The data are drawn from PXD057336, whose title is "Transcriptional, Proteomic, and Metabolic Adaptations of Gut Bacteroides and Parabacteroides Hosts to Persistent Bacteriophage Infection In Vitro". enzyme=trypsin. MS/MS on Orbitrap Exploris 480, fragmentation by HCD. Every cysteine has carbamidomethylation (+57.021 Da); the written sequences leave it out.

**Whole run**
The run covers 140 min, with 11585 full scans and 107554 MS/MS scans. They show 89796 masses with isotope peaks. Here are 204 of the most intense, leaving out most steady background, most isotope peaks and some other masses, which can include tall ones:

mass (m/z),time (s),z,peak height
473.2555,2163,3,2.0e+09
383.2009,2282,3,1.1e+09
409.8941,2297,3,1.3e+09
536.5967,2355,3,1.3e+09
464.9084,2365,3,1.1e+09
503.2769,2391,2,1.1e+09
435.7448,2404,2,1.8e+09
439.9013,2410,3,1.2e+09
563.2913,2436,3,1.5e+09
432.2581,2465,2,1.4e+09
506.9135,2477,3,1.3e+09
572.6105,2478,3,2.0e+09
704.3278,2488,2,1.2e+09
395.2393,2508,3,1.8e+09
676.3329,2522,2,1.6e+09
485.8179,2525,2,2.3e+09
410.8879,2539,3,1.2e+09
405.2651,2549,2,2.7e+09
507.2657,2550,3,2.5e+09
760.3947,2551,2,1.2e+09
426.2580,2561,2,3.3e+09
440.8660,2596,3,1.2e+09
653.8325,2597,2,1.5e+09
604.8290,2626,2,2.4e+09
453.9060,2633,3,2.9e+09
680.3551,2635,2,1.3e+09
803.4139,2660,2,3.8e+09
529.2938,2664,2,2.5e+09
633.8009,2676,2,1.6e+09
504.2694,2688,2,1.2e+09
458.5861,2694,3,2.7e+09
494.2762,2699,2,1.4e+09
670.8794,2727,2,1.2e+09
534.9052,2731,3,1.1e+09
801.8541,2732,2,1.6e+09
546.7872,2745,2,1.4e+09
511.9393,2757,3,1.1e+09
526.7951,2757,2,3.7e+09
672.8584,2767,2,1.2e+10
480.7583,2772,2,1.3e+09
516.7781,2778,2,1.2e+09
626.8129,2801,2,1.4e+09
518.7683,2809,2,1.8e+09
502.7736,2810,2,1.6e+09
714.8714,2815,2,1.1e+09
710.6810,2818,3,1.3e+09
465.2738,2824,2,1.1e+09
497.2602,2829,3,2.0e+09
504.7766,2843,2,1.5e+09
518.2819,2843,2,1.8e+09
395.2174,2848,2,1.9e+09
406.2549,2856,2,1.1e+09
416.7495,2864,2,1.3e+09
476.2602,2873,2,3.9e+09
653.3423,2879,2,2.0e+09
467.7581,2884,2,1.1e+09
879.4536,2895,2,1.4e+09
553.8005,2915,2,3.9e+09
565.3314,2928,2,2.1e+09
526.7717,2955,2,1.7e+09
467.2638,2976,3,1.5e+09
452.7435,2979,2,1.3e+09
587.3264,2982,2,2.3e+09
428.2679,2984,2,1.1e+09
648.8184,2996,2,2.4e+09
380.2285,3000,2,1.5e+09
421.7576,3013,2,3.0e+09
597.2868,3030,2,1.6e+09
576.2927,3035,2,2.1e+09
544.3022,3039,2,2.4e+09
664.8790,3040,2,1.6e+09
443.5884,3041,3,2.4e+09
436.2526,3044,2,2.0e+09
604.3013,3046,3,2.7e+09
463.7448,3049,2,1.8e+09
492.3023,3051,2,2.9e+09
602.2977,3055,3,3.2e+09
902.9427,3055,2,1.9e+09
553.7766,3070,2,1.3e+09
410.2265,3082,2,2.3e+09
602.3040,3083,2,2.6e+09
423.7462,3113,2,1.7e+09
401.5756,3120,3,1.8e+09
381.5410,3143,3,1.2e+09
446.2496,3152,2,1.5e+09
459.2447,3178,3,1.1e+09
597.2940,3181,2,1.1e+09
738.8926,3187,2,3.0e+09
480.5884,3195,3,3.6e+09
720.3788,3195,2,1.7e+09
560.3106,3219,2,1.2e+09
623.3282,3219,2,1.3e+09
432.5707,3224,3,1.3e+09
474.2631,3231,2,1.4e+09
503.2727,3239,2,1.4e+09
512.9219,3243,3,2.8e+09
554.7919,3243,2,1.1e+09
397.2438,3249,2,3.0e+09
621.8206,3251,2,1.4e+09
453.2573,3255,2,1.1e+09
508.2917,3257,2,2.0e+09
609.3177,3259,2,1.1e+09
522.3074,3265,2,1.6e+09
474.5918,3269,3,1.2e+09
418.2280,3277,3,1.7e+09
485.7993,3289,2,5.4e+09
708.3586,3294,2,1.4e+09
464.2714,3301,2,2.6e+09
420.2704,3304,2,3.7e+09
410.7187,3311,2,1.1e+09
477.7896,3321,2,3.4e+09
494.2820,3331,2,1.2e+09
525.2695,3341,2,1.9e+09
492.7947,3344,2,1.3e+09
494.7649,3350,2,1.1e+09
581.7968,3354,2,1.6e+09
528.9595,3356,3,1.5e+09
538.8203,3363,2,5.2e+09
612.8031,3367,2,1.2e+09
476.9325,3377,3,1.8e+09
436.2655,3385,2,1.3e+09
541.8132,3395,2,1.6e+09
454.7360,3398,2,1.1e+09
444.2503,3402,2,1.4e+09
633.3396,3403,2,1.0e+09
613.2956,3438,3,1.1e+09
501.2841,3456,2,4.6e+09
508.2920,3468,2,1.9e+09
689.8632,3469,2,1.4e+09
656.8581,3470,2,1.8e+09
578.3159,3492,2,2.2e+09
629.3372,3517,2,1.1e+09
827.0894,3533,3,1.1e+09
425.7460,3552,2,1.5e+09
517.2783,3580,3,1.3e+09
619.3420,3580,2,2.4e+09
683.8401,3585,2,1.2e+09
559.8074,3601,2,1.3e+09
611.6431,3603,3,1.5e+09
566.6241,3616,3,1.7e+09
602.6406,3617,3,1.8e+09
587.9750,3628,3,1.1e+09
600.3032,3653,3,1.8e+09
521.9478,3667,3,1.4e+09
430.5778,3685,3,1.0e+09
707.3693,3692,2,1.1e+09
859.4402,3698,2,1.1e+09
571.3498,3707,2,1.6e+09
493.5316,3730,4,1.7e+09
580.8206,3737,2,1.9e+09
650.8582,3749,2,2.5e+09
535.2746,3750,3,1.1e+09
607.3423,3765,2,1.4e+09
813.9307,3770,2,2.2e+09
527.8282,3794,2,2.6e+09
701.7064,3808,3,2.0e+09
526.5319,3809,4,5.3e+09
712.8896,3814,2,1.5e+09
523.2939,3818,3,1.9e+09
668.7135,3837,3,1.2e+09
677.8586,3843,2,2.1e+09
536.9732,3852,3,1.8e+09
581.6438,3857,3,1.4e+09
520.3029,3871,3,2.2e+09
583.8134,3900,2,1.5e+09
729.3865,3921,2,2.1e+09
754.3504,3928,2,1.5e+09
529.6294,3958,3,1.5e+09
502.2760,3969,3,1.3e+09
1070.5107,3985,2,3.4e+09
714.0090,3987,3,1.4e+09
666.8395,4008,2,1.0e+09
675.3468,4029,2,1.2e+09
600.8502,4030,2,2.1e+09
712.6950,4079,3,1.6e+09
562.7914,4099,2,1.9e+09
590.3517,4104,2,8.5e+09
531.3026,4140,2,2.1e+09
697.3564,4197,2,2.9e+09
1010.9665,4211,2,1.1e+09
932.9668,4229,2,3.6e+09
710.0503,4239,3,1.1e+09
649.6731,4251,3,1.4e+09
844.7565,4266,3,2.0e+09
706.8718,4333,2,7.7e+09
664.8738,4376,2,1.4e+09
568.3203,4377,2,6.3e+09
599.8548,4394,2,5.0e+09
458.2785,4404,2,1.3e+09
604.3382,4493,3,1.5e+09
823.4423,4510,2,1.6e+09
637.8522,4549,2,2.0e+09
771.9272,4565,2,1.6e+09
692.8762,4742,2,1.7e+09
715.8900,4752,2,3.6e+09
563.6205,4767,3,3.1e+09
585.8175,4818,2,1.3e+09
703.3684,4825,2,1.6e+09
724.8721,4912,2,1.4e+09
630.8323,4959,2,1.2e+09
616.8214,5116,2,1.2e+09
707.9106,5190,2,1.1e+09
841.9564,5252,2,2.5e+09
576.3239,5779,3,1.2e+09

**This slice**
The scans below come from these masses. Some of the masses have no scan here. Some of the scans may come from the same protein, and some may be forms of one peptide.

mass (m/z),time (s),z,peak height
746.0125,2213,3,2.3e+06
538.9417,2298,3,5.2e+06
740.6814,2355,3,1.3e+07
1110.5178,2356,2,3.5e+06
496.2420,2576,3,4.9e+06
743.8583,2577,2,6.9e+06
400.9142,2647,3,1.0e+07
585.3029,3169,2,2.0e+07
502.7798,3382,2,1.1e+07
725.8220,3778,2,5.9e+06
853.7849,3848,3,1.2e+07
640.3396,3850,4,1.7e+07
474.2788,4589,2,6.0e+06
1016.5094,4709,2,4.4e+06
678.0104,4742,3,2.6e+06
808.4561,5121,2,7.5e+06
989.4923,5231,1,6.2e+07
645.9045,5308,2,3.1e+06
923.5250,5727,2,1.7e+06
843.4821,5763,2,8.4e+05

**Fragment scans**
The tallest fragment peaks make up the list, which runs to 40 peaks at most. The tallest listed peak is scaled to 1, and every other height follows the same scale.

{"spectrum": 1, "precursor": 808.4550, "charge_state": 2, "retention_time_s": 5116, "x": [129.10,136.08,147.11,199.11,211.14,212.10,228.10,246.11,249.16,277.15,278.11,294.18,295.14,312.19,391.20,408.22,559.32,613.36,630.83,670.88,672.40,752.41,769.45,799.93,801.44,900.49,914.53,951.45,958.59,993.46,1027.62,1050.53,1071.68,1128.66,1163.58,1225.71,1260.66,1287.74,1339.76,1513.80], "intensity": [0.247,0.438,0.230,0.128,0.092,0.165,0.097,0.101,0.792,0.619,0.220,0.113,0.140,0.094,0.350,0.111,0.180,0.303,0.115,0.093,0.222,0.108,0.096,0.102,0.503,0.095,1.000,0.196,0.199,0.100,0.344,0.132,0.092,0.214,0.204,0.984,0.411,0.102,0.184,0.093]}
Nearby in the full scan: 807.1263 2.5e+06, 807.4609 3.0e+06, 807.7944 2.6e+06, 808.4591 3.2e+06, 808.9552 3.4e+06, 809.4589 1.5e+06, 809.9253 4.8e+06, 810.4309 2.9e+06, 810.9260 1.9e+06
Likeliest peptide: LYNPTIIEINNAIK - 99%
Fragment annotation: 129.10 [y1-H2O], 136.08 [imm Y], 147.11 [y1], 199.11 [internal-PT], 212.10 [internal-NP], 249.16 [a2], 277.15 [b2], 278.11 [internal-YN], 294.18 [internal-PTI-H2O], 312.19 [internal-PTI], 391.20 [b3], 559.32 [y5], 613.36 [y11^2+], 672.40 [y6], 801.44 [y7], 914.53 [y8], 1027.62 [y9], 1128.66 [y10], 1225.71 [y11], 1339.76 [y12]

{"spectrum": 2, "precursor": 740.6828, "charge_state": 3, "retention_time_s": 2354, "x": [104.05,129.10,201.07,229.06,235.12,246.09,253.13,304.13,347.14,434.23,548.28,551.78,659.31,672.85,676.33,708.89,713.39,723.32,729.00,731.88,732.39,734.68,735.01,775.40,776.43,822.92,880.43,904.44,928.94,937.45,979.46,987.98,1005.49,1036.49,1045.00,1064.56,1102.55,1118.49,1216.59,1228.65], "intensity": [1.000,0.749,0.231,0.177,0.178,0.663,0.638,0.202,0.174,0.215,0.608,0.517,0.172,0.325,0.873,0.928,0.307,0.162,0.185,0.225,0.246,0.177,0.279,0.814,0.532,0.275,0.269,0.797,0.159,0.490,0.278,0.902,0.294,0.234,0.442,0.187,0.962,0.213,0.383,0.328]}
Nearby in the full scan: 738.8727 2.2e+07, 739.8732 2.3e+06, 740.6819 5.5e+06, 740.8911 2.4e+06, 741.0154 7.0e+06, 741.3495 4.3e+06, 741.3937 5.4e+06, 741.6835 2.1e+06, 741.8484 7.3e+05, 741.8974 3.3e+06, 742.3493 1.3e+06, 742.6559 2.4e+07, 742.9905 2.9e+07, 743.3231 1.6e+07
Likeliest peptide: MNTNDNSVKNPTEVQNSATR - 99%
Fragment annotation: 104.05 [imm M], 229.06 [b2-NH3], 246.09 [b2], 347.14 [b3], 434.23 [y4], 548.28 [y5], 551.78 [y10^2+], 659.31 [y6-NH3], 672.85 [y12^2+], 676.33 [y6], 723.32 [b13^2+], 734.68 [precursor-H2O^3+], 735.01 [precursor-NH3^3+], 775.40 [y7], 822.92 [y15^2+], 880.43 [y16^2+], 904.44 [y8], 928.94 [y17-NH3^2+], 937.45 [y17^2+], 979.46 [y18-NH3^2+], 987.98 [y18^2+], 1005.49 [y9], 1045.00 [y19^2+], 1102.55 [y10], 1118.49 [b10], 1216.59 [y11]

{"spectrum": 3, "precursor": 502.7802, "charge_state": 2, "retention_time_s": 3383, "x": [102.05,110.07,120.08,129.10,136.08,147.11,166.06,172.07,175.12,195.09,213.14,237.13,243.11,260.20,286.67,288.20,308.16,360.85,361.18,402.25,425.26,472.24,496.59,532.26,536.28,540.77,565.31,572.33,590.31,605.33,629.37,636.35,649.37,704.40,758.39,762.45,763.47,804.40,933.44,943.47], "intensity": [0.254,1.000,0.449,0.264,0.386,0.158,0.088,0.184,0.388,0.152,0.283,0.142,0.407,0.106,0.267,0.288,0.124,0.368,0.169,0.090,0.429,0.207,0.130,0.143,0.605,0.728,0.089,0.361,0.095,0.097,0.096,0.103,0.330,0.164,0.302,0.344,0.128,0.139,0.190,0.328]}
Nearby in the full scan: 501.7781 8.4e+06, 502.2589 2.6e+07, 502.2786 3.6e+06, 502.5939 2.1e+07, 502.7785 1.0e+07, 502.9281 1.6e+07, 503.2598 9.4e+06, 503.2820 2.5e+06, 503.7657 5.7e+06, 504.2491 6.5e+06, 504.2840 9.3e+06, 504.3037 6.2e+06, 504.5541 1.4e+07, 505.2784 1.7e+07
Likeliest peptide: NGALLPYTR - 99%
Fragment annotation: 136.08 [imm Y], 172.07 [b2], 175.12 [y1], 243.11 [b3], 536.28 [y4], 649.37 [y5], 762.45 [y6]

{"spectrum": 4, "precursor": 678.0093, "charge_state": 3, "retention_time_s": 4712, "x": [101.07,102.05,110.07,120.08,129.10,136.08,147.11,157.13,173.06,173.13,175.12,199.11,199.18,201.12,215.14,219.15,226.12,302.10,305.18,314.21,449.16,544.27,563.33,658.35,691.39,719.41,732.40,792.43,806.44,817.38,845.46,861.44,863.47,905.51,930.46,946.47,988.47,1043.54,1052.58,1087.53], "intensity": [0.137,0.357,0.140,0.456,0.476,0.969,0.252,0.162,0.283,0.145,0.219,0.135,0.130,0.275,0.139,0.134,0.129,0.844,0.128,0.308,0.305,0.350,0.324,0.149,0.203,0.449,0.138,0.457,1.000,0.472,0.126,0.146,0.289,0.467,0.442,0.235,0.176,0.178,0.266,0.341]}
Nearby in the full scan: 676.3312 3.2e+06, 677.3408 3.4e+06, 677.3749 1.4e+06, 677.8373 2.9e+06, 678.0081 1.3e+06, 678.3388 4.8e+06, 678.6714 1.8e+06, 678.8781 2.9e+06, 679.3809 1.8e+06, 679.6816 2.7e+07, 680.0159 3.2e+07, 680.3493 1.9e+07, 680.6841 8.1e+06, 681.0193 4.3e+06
Likeliest peptide: TPAVYSATTNYATQGFLAR - 90%
Fragment annotation: 101.07 [imm Q], 120.08 [imm F], 136.08 [imm Y], 175.12 [y1], 199.11 [b2], 563.33 [y5], 691.39 [y6], 792.43 [y7], 845.46 [y8-H2O], 863.47 [y8], 988.47 [b10-H2O]
Probable second peptide in the scan: DGEFVSPAFVASK/2 at m/z 677.34, with 147.11 [y1], 173.06 [b2], 302.10 [b3], 305.18 [y3], 449.16 [b4], 719.41 [y7], 806.44 [y8], 905.51 [y9], 1052.58 [y10]

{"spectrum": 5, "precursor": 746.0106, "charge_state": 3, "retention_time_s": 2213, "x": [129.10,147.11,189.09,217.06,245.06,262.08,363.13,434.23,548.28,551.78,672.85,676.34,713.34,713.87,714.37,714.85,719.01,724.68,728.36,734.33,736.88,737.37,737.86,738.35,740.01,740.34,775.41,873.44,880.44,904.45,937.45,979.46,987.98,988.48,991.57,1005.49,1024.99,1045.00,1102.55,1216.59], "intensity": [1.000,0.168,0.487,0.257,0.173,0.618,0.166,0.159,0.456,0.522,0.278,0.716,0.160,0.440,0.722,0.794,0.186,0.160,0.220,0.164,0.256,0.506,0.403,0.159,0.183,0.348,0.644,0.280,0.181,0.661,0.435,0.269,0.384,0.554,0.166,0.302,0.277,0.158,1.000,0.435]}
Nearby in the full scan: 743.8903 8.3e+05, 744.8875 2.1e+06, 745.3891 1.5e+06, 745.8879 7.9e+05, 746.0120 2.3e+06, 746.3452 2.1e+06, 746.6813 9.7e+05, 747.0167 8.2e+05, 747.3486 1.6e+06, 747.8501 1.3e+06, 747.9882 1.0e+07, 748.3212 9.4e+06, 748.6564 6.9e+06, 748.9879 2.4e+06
Relative to scan 2, this peptide measures about 15.98 Da heavier. Shared peaks include that scan's y10, y10^2+, y11, y12^2+, y16^2+, y17^2+, y18^2+ and y19^2+.
Likeliest peptide: M(ox)NTNDNSVKNPTEVQNSATR - 99%
Fragment annotation: 245.06 [b2-NH3], 262.08 [b2], 363.13 [b3], 434.23 [y4], 548.28 [y5], 551.78 [y10^2+], 672.85 [y12^2+], 676.34 [y6], 713.87 [y13-NH3^2+], 714.37 [y13-NH3^2+ 13C], 724.68 [precursor-CH4SO^3+], 740.01 [precursor-H2O^3+], 740.34 [precursor-NH3^3+], 775.41 [y7], 880.44 [y16^2+], 904.45 [y8], 937.45 [y17^2+], 979.46 [y18-NH3^2+], 987.98 [y18^2+], 988.48 [y9-NH3], 1005.49 [y9], 1045.00 [y19^2+], 1102.55 [y10], 1216.59 [y11]

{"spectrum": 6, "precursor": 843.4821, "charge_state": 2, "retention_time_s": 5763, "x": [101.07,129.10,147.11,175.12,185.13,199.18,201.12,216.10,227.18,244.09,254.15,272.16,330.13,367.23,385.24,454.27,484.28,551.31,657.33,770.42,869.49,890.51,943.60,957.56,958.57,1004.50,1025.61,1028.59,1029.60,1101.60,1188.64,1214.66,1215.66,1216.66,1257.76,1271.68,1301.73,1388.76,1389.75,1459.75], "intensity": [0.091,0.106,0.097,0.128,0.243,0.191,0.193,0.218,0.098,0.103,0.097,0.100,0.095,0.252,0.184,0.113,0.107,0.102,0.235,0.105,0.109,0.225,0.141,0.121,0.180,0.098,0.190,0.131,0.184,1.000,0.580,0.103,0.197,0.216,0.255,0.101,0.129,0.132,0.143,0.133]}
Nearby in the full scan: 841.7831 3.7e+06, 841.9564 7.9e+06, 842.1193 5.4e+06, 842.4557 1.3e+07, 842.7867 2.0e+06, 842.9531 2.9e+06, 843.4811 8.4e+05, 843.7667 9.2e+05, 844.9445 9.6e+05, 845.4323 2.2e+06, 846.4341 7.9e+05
Likeliest peptide: LALSLSPNPVYLATAR - 90%
Fragment annotation: 175.12 [y1], 185.13 [b2], 201.12 [internal-LS], 254.15 [internal-ALS-H2O], 272.16 [internal-ALS], 367.23 [b4-H2O], 385.24 [b4], 551.31 [y10^2+], 890.51 [y8], 1101.60 [y10], 1188.64 [y11], 1301.73 [y12], 1388.76 [y13], 1389.75 [y13 13C]

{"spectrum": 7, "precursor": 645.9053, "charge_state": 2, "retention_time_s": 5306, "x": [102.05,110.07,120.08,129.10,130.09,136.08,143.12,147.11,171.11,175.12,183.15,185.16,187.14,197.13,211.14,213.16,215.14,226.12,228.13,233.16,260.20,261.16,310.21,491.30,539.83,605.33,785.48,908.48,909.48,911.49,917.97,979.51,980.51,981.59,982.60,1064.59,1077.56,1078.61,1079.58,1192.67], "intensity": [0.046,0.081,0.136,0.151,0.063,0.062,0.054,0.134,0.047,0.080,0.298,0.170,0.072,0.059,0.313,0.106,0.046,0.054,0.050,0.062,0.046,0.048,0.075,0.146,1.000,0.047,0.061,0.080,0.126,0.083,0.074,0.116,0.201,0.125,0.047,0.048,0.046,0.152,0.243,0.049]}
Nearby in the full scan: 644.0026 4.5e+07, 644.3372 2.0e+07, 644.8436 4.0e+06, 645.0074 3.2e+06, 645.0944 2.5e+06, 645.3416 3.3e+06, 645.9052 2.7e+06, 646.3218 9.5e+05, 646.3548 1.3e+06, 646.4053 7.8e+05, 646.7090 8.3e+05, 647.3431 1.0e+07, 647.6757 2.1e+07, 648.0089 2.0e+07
Likeliest peptide: VIPPVVTPLLDK - 90%
Fragment annotation: 129.10 [y1-H2O], 130.09 [y1-NH3], 147.11 [y1], 185.16 [a2], 213.16 [b2], 310.21 [b3], 491.30 [y9^2+], 539.83 [y10^2+], 785.48 [y7]

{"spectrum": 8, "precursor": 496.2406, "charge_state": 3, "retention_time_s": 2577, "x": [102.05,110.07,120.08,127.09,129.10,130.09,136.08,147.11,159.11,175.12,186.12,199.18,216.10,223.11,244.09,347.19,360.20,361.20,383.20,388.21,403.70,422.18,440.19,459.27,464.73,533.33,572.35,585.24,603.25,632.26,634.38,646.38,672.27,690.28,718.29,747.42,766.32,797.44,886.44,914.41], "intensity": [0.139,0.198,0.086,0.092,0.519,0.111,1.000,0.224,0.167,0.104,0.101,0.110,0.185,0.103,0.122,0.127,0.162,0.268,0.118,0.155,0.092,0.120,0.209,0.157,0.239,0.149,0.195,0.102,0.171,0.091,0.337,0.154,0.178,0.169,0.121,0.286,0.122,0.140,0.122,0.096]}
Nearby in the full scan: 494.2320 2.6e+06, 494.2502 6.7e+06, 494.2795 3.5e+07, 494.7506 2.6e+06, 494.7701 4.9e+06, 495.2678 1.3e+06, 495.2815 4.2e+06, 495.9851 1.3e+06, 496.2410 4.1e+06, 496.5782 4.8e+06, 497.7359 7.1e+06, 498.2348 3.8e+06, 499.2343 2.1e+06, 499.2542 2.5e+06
Likeliest peptide: HGTGSYSYTTATLK - 90%
Fragment annotation: 110.07 [imm H], 129.10 [y1-H2O], 130.09 [y1-NH3], 136.08 [imm Y], 147.11 [y1], 216.10 [internal-GTG], 422.18 [b5-H2O], 440.19 [b5], 533.33 [y5], 585.24 [b6-H2O], 603.25 [b6], 634.38 [y6], 672.27 [b7-H2O], 690.28 [b7], 797.44 [y7]

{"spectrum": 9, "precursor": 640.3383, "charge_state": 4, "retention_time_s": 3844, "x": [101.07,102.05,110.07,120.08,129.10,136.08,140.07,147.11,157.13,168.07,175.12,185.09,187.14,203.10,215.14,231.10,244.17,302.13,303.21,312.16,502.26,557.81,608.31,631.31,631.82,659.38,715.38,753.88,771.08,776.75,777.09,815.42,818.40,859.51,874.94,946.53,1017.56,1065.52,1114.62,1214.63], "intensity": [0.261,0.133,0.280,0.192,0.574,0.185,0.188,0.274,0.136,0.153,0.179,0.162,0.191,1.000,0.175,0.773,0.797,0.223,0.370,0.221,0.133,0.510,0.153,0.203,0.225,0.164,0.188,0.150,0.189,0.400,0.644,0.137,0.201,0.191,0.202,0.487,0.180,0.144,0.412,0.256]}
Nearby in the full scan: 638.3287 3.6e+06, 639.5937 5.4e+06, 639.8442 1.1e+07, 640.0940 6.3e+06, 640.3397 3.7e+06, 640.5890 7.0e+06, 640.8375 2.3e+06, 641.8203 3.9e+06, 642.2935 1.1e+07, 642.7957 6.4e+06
Likeliest peptide: TEALNRPFLSNSNPASSLQLDKR - 99%
Fragment annotation: 101.07 [imm Q], 102.05 [imm E], 120.08 [imm F], 175.12 [y1], 203.10 [a2], 231.10 [b2], 302.13 [b3], 303.21 [y2], 557.81 [y10^2+], 659.38 [y5], 715.38 [y13^2+], 776.75 [y21^3+], 777.09 [y21^3+ 13C], 815.42 [y15^2+], 859.51 [y7], 946.53 [y8], 1017.56 [y9], 1114.62 [y10]

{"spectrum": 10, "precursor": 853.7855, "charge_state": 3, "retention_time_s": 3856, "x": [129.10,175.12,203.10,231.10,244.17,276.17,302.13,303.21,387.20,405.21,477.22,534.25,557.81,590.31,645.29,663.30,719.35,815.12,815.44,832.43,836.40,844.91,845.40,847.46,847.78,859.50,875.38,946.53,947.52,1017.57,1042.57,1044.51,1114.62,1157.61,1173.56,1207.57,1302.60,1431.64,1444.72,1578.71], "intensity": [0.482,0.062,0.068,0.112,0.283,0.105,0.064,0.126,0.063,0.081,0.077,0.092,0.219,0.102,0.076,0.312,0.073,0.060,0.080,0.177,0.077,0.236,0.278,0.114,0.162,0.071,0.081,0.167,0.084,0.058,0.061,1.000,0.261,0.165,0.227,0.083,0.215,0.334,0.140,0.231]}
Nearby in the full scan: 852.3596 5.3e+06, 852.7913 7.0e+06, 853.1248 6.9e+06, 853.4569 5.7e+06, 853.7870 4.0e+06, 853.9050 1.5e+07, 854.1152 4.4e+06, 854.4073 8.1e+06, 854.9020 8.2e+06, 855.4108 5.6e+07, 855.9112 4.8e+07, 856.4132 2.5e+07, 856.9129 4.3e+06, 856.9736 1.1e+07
Likeliest peptide: TEALNRPFLSNSNPASSLQLDKR at M+1 - 90%
Fragment annotation: 175.12 [y1], 203.10 [a2], 231.10 [b2], 302.13 [b3], 303.21 [y2], 557.81 [y10^2+], 847.78 [precursor-NH3^3+], 859.50 [y7], 946.53 [y8], 1017.57 [y9], 1042.57 [b9], 1114.62 [y10], 1444.72 [b13]

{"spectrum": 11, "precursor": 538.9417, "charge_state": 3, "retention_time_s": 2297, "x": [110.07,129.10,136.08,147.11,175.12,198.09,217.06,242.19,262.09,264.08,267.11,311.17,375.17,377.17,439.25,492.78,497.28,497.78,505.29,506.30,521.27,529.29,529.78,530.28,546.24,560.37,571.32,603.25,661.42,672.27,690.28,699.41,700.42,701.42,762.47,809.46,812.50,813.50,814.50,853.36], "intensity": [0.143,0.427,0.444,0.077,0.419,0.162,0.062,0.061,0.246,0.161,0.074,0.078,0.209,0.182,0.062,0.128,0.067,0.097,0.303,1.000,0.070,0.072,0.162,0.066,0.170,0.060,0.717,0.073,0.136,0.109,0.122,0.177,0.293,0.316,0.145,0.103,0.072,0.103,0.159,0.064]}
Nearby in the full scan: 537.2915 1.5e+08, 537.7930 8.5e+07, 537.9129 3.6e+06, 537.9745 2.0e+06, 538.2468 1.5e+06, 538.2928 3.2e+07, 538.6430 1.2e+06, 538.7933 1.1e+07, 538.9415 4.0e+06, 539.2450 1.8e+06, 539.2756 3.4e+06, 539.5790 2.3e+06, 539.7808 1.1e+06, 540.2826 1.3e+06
Compared with scan 8, this peptide measures about 128.10 Da heavier. Shared peaks include that scan's b6, b7 and y1. Shifted by that mass: that scan's y5 to 661.42 (y6 here), y6 to 762.47 (y7 here).
Likeliest peptide: HGTGSYSYTTATLKK - 90%
Fragment annotation: 110.07 [imm H], 129.10 [y1-H2O], 136.08 [imm Y], 147.11 [y1], 497.78 [y9-H2O^2+], 560.37 [y5], 603.25 [b6], 661.42 [y6], 672.27 [b7-H2O], 690.28 [b7], 762.47 [y7]

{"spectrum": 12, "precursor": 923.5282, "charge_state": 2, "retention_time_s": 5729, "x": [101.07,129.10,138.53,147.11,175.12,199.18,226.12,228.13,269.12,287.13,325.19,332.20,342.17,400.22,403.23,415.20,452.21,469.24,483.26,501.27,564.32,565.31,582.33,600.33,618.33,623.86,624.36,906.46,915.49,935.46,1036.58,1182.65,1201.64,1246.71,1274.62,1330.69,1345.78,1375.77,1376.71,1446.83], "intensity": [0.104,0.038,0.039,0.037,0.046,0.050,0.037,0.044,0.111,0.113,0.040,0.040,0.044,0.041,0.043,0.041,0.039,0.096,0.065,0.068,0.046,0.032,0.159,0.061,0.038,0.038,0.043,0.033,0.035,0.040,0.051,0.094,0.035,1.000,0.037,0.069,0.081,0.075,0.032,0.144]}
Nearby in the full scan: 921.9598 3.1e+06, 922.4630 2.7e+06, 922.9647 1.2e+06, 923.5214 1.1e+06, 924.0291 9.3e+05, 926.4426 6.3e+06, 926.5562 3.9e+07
Likeliest peptide: GTQITVPLSQSGLYIIR - 90%
Fragment annotation: 101.07 [imm Q], 175.12 [y1], 269.12 [b3-H2O], 287.13 [b3], 400.22 [b4], 483.26 [b5-H2O], 501.27 [b5], 582.33 [b6-H2O], 600.33 [b6], 623.86 [y11^2+], 624.36 [y11^2+ 13C], 1036.58 [y9], 1246.71 [y11], 1345.78 [y12], 1446.83 [y13]

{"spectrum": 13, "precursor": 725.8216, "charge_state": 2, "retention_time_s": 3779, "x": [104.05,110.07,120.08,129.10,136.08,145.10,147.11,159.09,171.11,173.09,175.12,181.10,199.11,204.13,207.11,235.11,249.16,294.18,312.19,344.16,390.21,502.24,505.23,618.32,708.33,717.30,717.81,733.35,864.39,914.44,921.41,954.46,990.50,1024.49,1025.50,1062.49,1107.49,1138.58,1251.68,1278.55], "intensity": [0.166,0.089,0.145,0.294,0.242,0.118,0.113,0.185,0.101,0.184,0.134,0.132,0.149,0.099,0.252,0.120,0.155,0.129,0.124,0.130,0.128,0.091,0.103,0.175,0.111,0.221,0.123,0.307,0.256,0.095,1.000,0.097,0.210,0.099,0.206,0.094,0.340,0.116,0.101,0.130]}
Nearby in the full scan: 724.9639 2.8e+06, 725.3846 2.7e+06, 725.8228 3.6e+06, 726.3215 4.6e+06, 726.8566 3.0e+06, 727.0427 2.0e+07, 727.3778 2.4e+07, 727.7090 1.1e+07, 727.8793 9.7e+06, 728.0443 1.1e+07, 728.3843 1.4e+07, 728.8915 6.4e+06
Likeliest peptide: ATGNWGMDLDNTR - 99%
Fragment annotation: 104.05 [imm M], 145.10 [a2], 159.09 [imm W], 173.09 [b2], 175.12 [y1], 344.16 [b4], 390.21 [y3], 618.32 [y5], 733.35 [y6], 864.39 [y7], 921.41 [y8], 1107.49 [y9], 1278.55 [y11]

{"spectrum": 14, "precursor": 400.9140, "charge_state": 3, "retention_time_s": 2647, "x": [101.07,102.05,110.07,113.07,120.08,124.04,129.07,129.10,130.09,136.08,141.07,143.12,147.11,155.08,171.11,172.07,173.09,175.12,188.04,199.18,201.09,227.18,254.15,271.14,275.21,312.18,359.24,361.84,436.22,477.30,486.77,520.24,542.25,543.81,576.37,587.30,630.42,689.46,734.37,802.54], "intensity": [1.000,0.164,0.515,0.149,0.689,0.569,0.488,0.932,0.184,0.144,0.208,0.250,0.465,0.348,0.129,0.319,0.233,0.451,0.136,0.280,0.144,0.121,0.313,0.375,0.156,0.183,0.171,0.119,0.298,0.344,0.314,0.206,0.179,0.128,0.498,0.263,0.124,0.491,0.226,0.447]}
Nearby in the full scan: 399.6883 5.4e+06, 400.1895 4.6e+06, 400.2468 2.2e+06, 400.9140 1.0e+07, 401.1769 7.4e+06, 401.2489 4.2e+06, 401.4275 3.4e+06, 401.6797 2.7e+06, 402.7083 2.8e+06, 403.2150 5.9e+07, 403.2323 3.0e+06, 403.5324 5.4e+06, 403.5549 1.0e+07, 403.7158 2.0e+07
Likeliest peptide: GANGVILVTTKK - 95%
Fragment annotation: 101.07 [a2], 129.07 [b2], 129.10 [y1-H2O], 130.09 [y1-NH3], 147.11 [y1], 271.14 [internal-NGV], 275.21 [y2], 477.30 [y4], 576.37 [y5], 689.46 [y6], 802.54 [y7]

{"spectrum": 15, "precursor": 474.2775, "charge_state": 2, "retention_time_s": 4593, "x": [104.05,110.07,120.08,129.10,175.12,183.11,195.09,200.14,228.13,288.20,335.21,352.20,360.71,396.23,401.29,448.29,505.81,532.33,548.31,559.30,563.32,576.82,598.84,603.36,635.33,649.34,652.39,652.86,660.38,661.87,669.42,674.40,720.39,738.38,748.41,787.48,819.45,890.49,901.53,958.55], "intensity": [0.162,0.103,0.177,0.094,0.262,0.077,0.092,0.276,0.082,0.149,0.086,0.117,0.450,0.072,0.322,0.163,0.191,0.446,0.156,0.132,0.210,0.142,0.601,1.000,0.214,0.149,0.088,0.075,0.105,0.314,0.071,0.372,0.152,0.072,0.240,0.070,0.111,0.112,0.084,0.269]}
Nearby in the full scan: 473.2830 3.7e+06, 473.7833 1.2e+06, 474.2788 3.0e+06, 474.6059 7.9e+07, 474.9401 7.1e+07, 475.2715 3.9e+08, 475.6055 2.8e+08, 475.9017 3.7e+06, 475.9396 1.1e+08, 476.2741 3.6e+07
Likeliest peptide: KALSSGKEK - 75%
Fragment annotation: 129.10 [y1-H2O], 183.11 [b2-NH3], 200.14 [b2], 548.31 [y5], 635.33 [y6], 748.41 [y7], 819.45 [y8]

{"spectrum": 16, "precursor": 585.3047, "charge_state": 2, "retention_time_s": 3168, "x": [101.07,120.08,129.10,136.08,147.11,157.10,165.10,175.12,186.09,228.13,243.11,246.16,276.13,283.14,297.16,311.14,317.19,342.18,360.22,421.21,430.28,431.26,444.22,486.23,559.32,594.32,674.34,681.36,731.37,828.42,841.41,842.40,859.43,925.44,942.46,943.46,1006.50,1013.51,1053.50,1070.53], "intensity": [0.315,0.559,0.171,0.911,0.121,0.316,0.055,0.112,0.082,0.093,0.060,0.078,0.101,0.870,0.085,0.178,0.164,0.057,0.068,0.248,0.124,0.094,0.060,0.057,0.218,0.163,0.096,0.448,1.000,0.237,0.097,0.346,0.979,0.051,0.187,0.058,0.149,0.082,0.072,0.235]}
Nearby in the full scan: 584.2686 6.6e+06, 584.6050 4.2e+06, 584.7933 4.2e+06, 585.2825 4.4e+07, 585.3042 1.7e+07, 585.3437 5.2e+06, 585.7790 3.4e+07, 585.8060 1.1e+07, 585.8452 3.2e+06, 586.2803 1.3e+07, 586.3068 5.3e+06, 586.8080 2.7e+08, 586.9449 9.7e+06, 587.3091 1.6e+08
Likeliest peptide: VGANFSYANVK - 90%
Fragment annotation: 120.08 [imm F], 129.10 [a2], 136.08 [imm Y], 147.11 [y1], 157.10 [b2], 186.09 [internal-AN], 228.13 [b3], 243.11 [internal-GAN], 342.18 [b4], 360.22 [y3], 431.26 [y4], 594.32 [y5], 681.36 [y6], 828.42 [y7], 925.44 [y8-NH3], 942.46 [y8], 1013.51 [y9], 1053.50 [y10-NH3], 1070.53 [y10]
Probable second peptide in the scan: YFQGDELAAR/2 at m/z 585.28, with 175.12 [y1], 246.16 [y2], 311.14 [b2], 317.19 [y3], 430.28 [y4], 559.32 [y5], 674.34 [y6], 731.37 [y7], 859.43 [y8], 1006.50 [y9]

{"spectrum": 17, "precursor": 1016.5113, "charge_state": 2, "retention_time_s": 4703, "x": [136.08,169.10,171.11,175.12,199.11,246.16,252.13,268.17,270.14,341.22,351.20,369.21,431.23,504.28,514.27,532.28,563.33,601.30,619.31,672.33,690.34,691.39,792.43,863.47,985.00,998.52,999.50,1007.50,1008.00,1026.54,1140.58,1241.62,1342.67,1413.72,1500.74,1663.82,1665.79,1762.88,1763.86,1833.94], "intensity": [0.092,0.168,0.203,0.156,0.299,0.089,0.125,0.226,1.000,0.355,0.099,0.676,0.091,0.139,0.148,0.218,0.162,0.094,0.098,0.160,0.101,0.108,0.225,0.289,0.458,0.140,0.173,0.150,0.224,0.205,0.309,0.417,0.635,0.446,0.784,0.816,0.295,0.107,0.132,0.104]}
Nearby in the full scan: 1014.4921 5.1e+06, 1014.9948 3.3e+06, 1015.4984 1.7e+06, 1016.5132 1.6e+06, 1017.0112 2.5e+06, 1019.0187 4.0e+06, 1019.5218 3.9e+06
The same neutral mass as scan 4, in a different charge state and at about the same time. The peaks in common include that scan's b2, y1, y5, y6, y7 and y8.
Likeliest peptide: TPAVYSATTNYATQGFLAR - 99%
Fragment annotation: 136.08 [imm Y], 169.10 [internal-PA], 171.11 [a2], 175.12 [y1], 199.11 [b2], 246.16 [y2], 252.13 [b3-H2O], 268.17 [internal-PAV], 270.14 [b3], 341.22 [a4], 351.20 [b4-H2O], 369.21 [b4], 431.23 [internal-PAVY], 504.28 [a5], 514.27 [b5-H2O], 532.28 [b5], 563.33 [y5], 601.30 [b6-H2O], 619.31 [b6], 672.33 [b7-H2O], 690.34 [b7], 691.39 [y6], 792.43 [y7], 863.47 [y8], 1007.50 [precursor-H2O^2+], 1008.00 [precursor-NH3^2+], 1026.54 [y9], 1140.58 [y10], 1241.62 [y11], 1342.67 [y12], 1413.72 [y13], 1500.74 [y14], 1663.82 [y15], 1762.88 [y16]

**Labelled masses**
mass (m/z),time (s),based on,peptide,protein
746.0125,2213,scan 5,M(ox)NTNDNSVKNPTEVQNSATR,Spi protease inhibitor domain-containing protein (A0AAQ0LMK5)
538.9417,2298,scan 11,HGTGSYSYTTATLKK,Spi protease inhibitor domain-containing protein (A0AAQ0LMK5)
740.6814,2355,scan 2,MNTNDNSVKNPTEVQNSATR,Spi protease inhibitor domain-containing protein (A0AAQ0LMK5)
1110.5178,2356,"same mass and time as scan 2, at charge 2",MNTNDNSVKNPTEVQNSATR,Spi protease inhibitor domain-containing protein (A0AAQ0LMK5)
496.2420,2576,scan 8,HGTGSYSYTTATLK,Spi protease inhibitor domain-containing protein (A0AAQ0LMK5)
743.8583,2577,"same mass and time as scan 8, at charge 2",HGTGSYSYTTATLK,Spi protease inhibitor domain-containing protein (A0AAQ0LMK5)
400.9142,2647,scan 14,GANGVILVTTKK,TonB-dependent receptor (A0A415NCL0)
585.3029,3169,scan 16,VGANFSYANVK,TonB-dependent receptor (A0A415NCL0)
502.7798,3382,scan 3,NGALLPYTR,Spi protease inhibitor domain-containing protein (A0AAQ0LMK5)
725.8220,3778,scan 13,ATGNWGMDLDNTR,TonB-dependent receptor (A0A415NCL0)
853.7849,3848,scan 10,TEALNRPFLSNSNPASSLQLDKR at M+1,TonB-dependent receptor (A0A415NCL0)
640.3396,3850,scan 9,TEALNRPFLSNSNPASSLQLDKR,TonB-dependent receptor (A0A415NCL0)
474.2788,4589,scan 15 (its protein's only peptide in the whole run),KALSSGKEK (uncertain),"Uncharacterized protein (A0A412XQL2), if the peptide is right (rests on one peptide)"
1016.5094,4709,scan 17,TPAVYSATTNYATQGFLAR,TonB-dependent receptor (A0A415NCL0)
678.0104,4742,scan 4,TPAVYSATTNYATQGFLAR,TonB-dependent receptor (A0A415NCL0)
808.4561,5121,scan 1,LYNPTIIEINNAIK,TonB-dependent receptor (A0A415NCL0)
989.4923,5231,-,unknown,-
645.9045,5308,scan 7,VIPPVVTPLLDK,Spi protease inhibitor domain-containing protein (A0AAQ0LMK5)
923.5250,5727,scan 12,GTQITVPLSQSGLYIIR,Spi protease inhibitor domain-containing protein (A0AAQ0LMK5)
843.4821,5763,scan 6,LALSLSPNPVYLATAR,cobP

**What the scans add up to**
- Scans 1, 4, 9, 10, 13, 14, 16 and 17: 6 peptides of TonB-dependent receptor (DWZ95_06000, A0A415NCL0, Bacteroides intestinalis). These scans cover residues 213-224, 408-418, 481-503, 526-538 and 609-641 of its 1069 residues.
- Scans 2, 3, 5, 7, 8, 11 and 12: 6 peptides of Spi protease inhibitor domain-containing protein (DWX27_11265, A0AAQ0LMK5, Bacteroides intestinalis). These scans cover residues 140-171, 213-227, 582-590 and 695-711 of its 725 residues.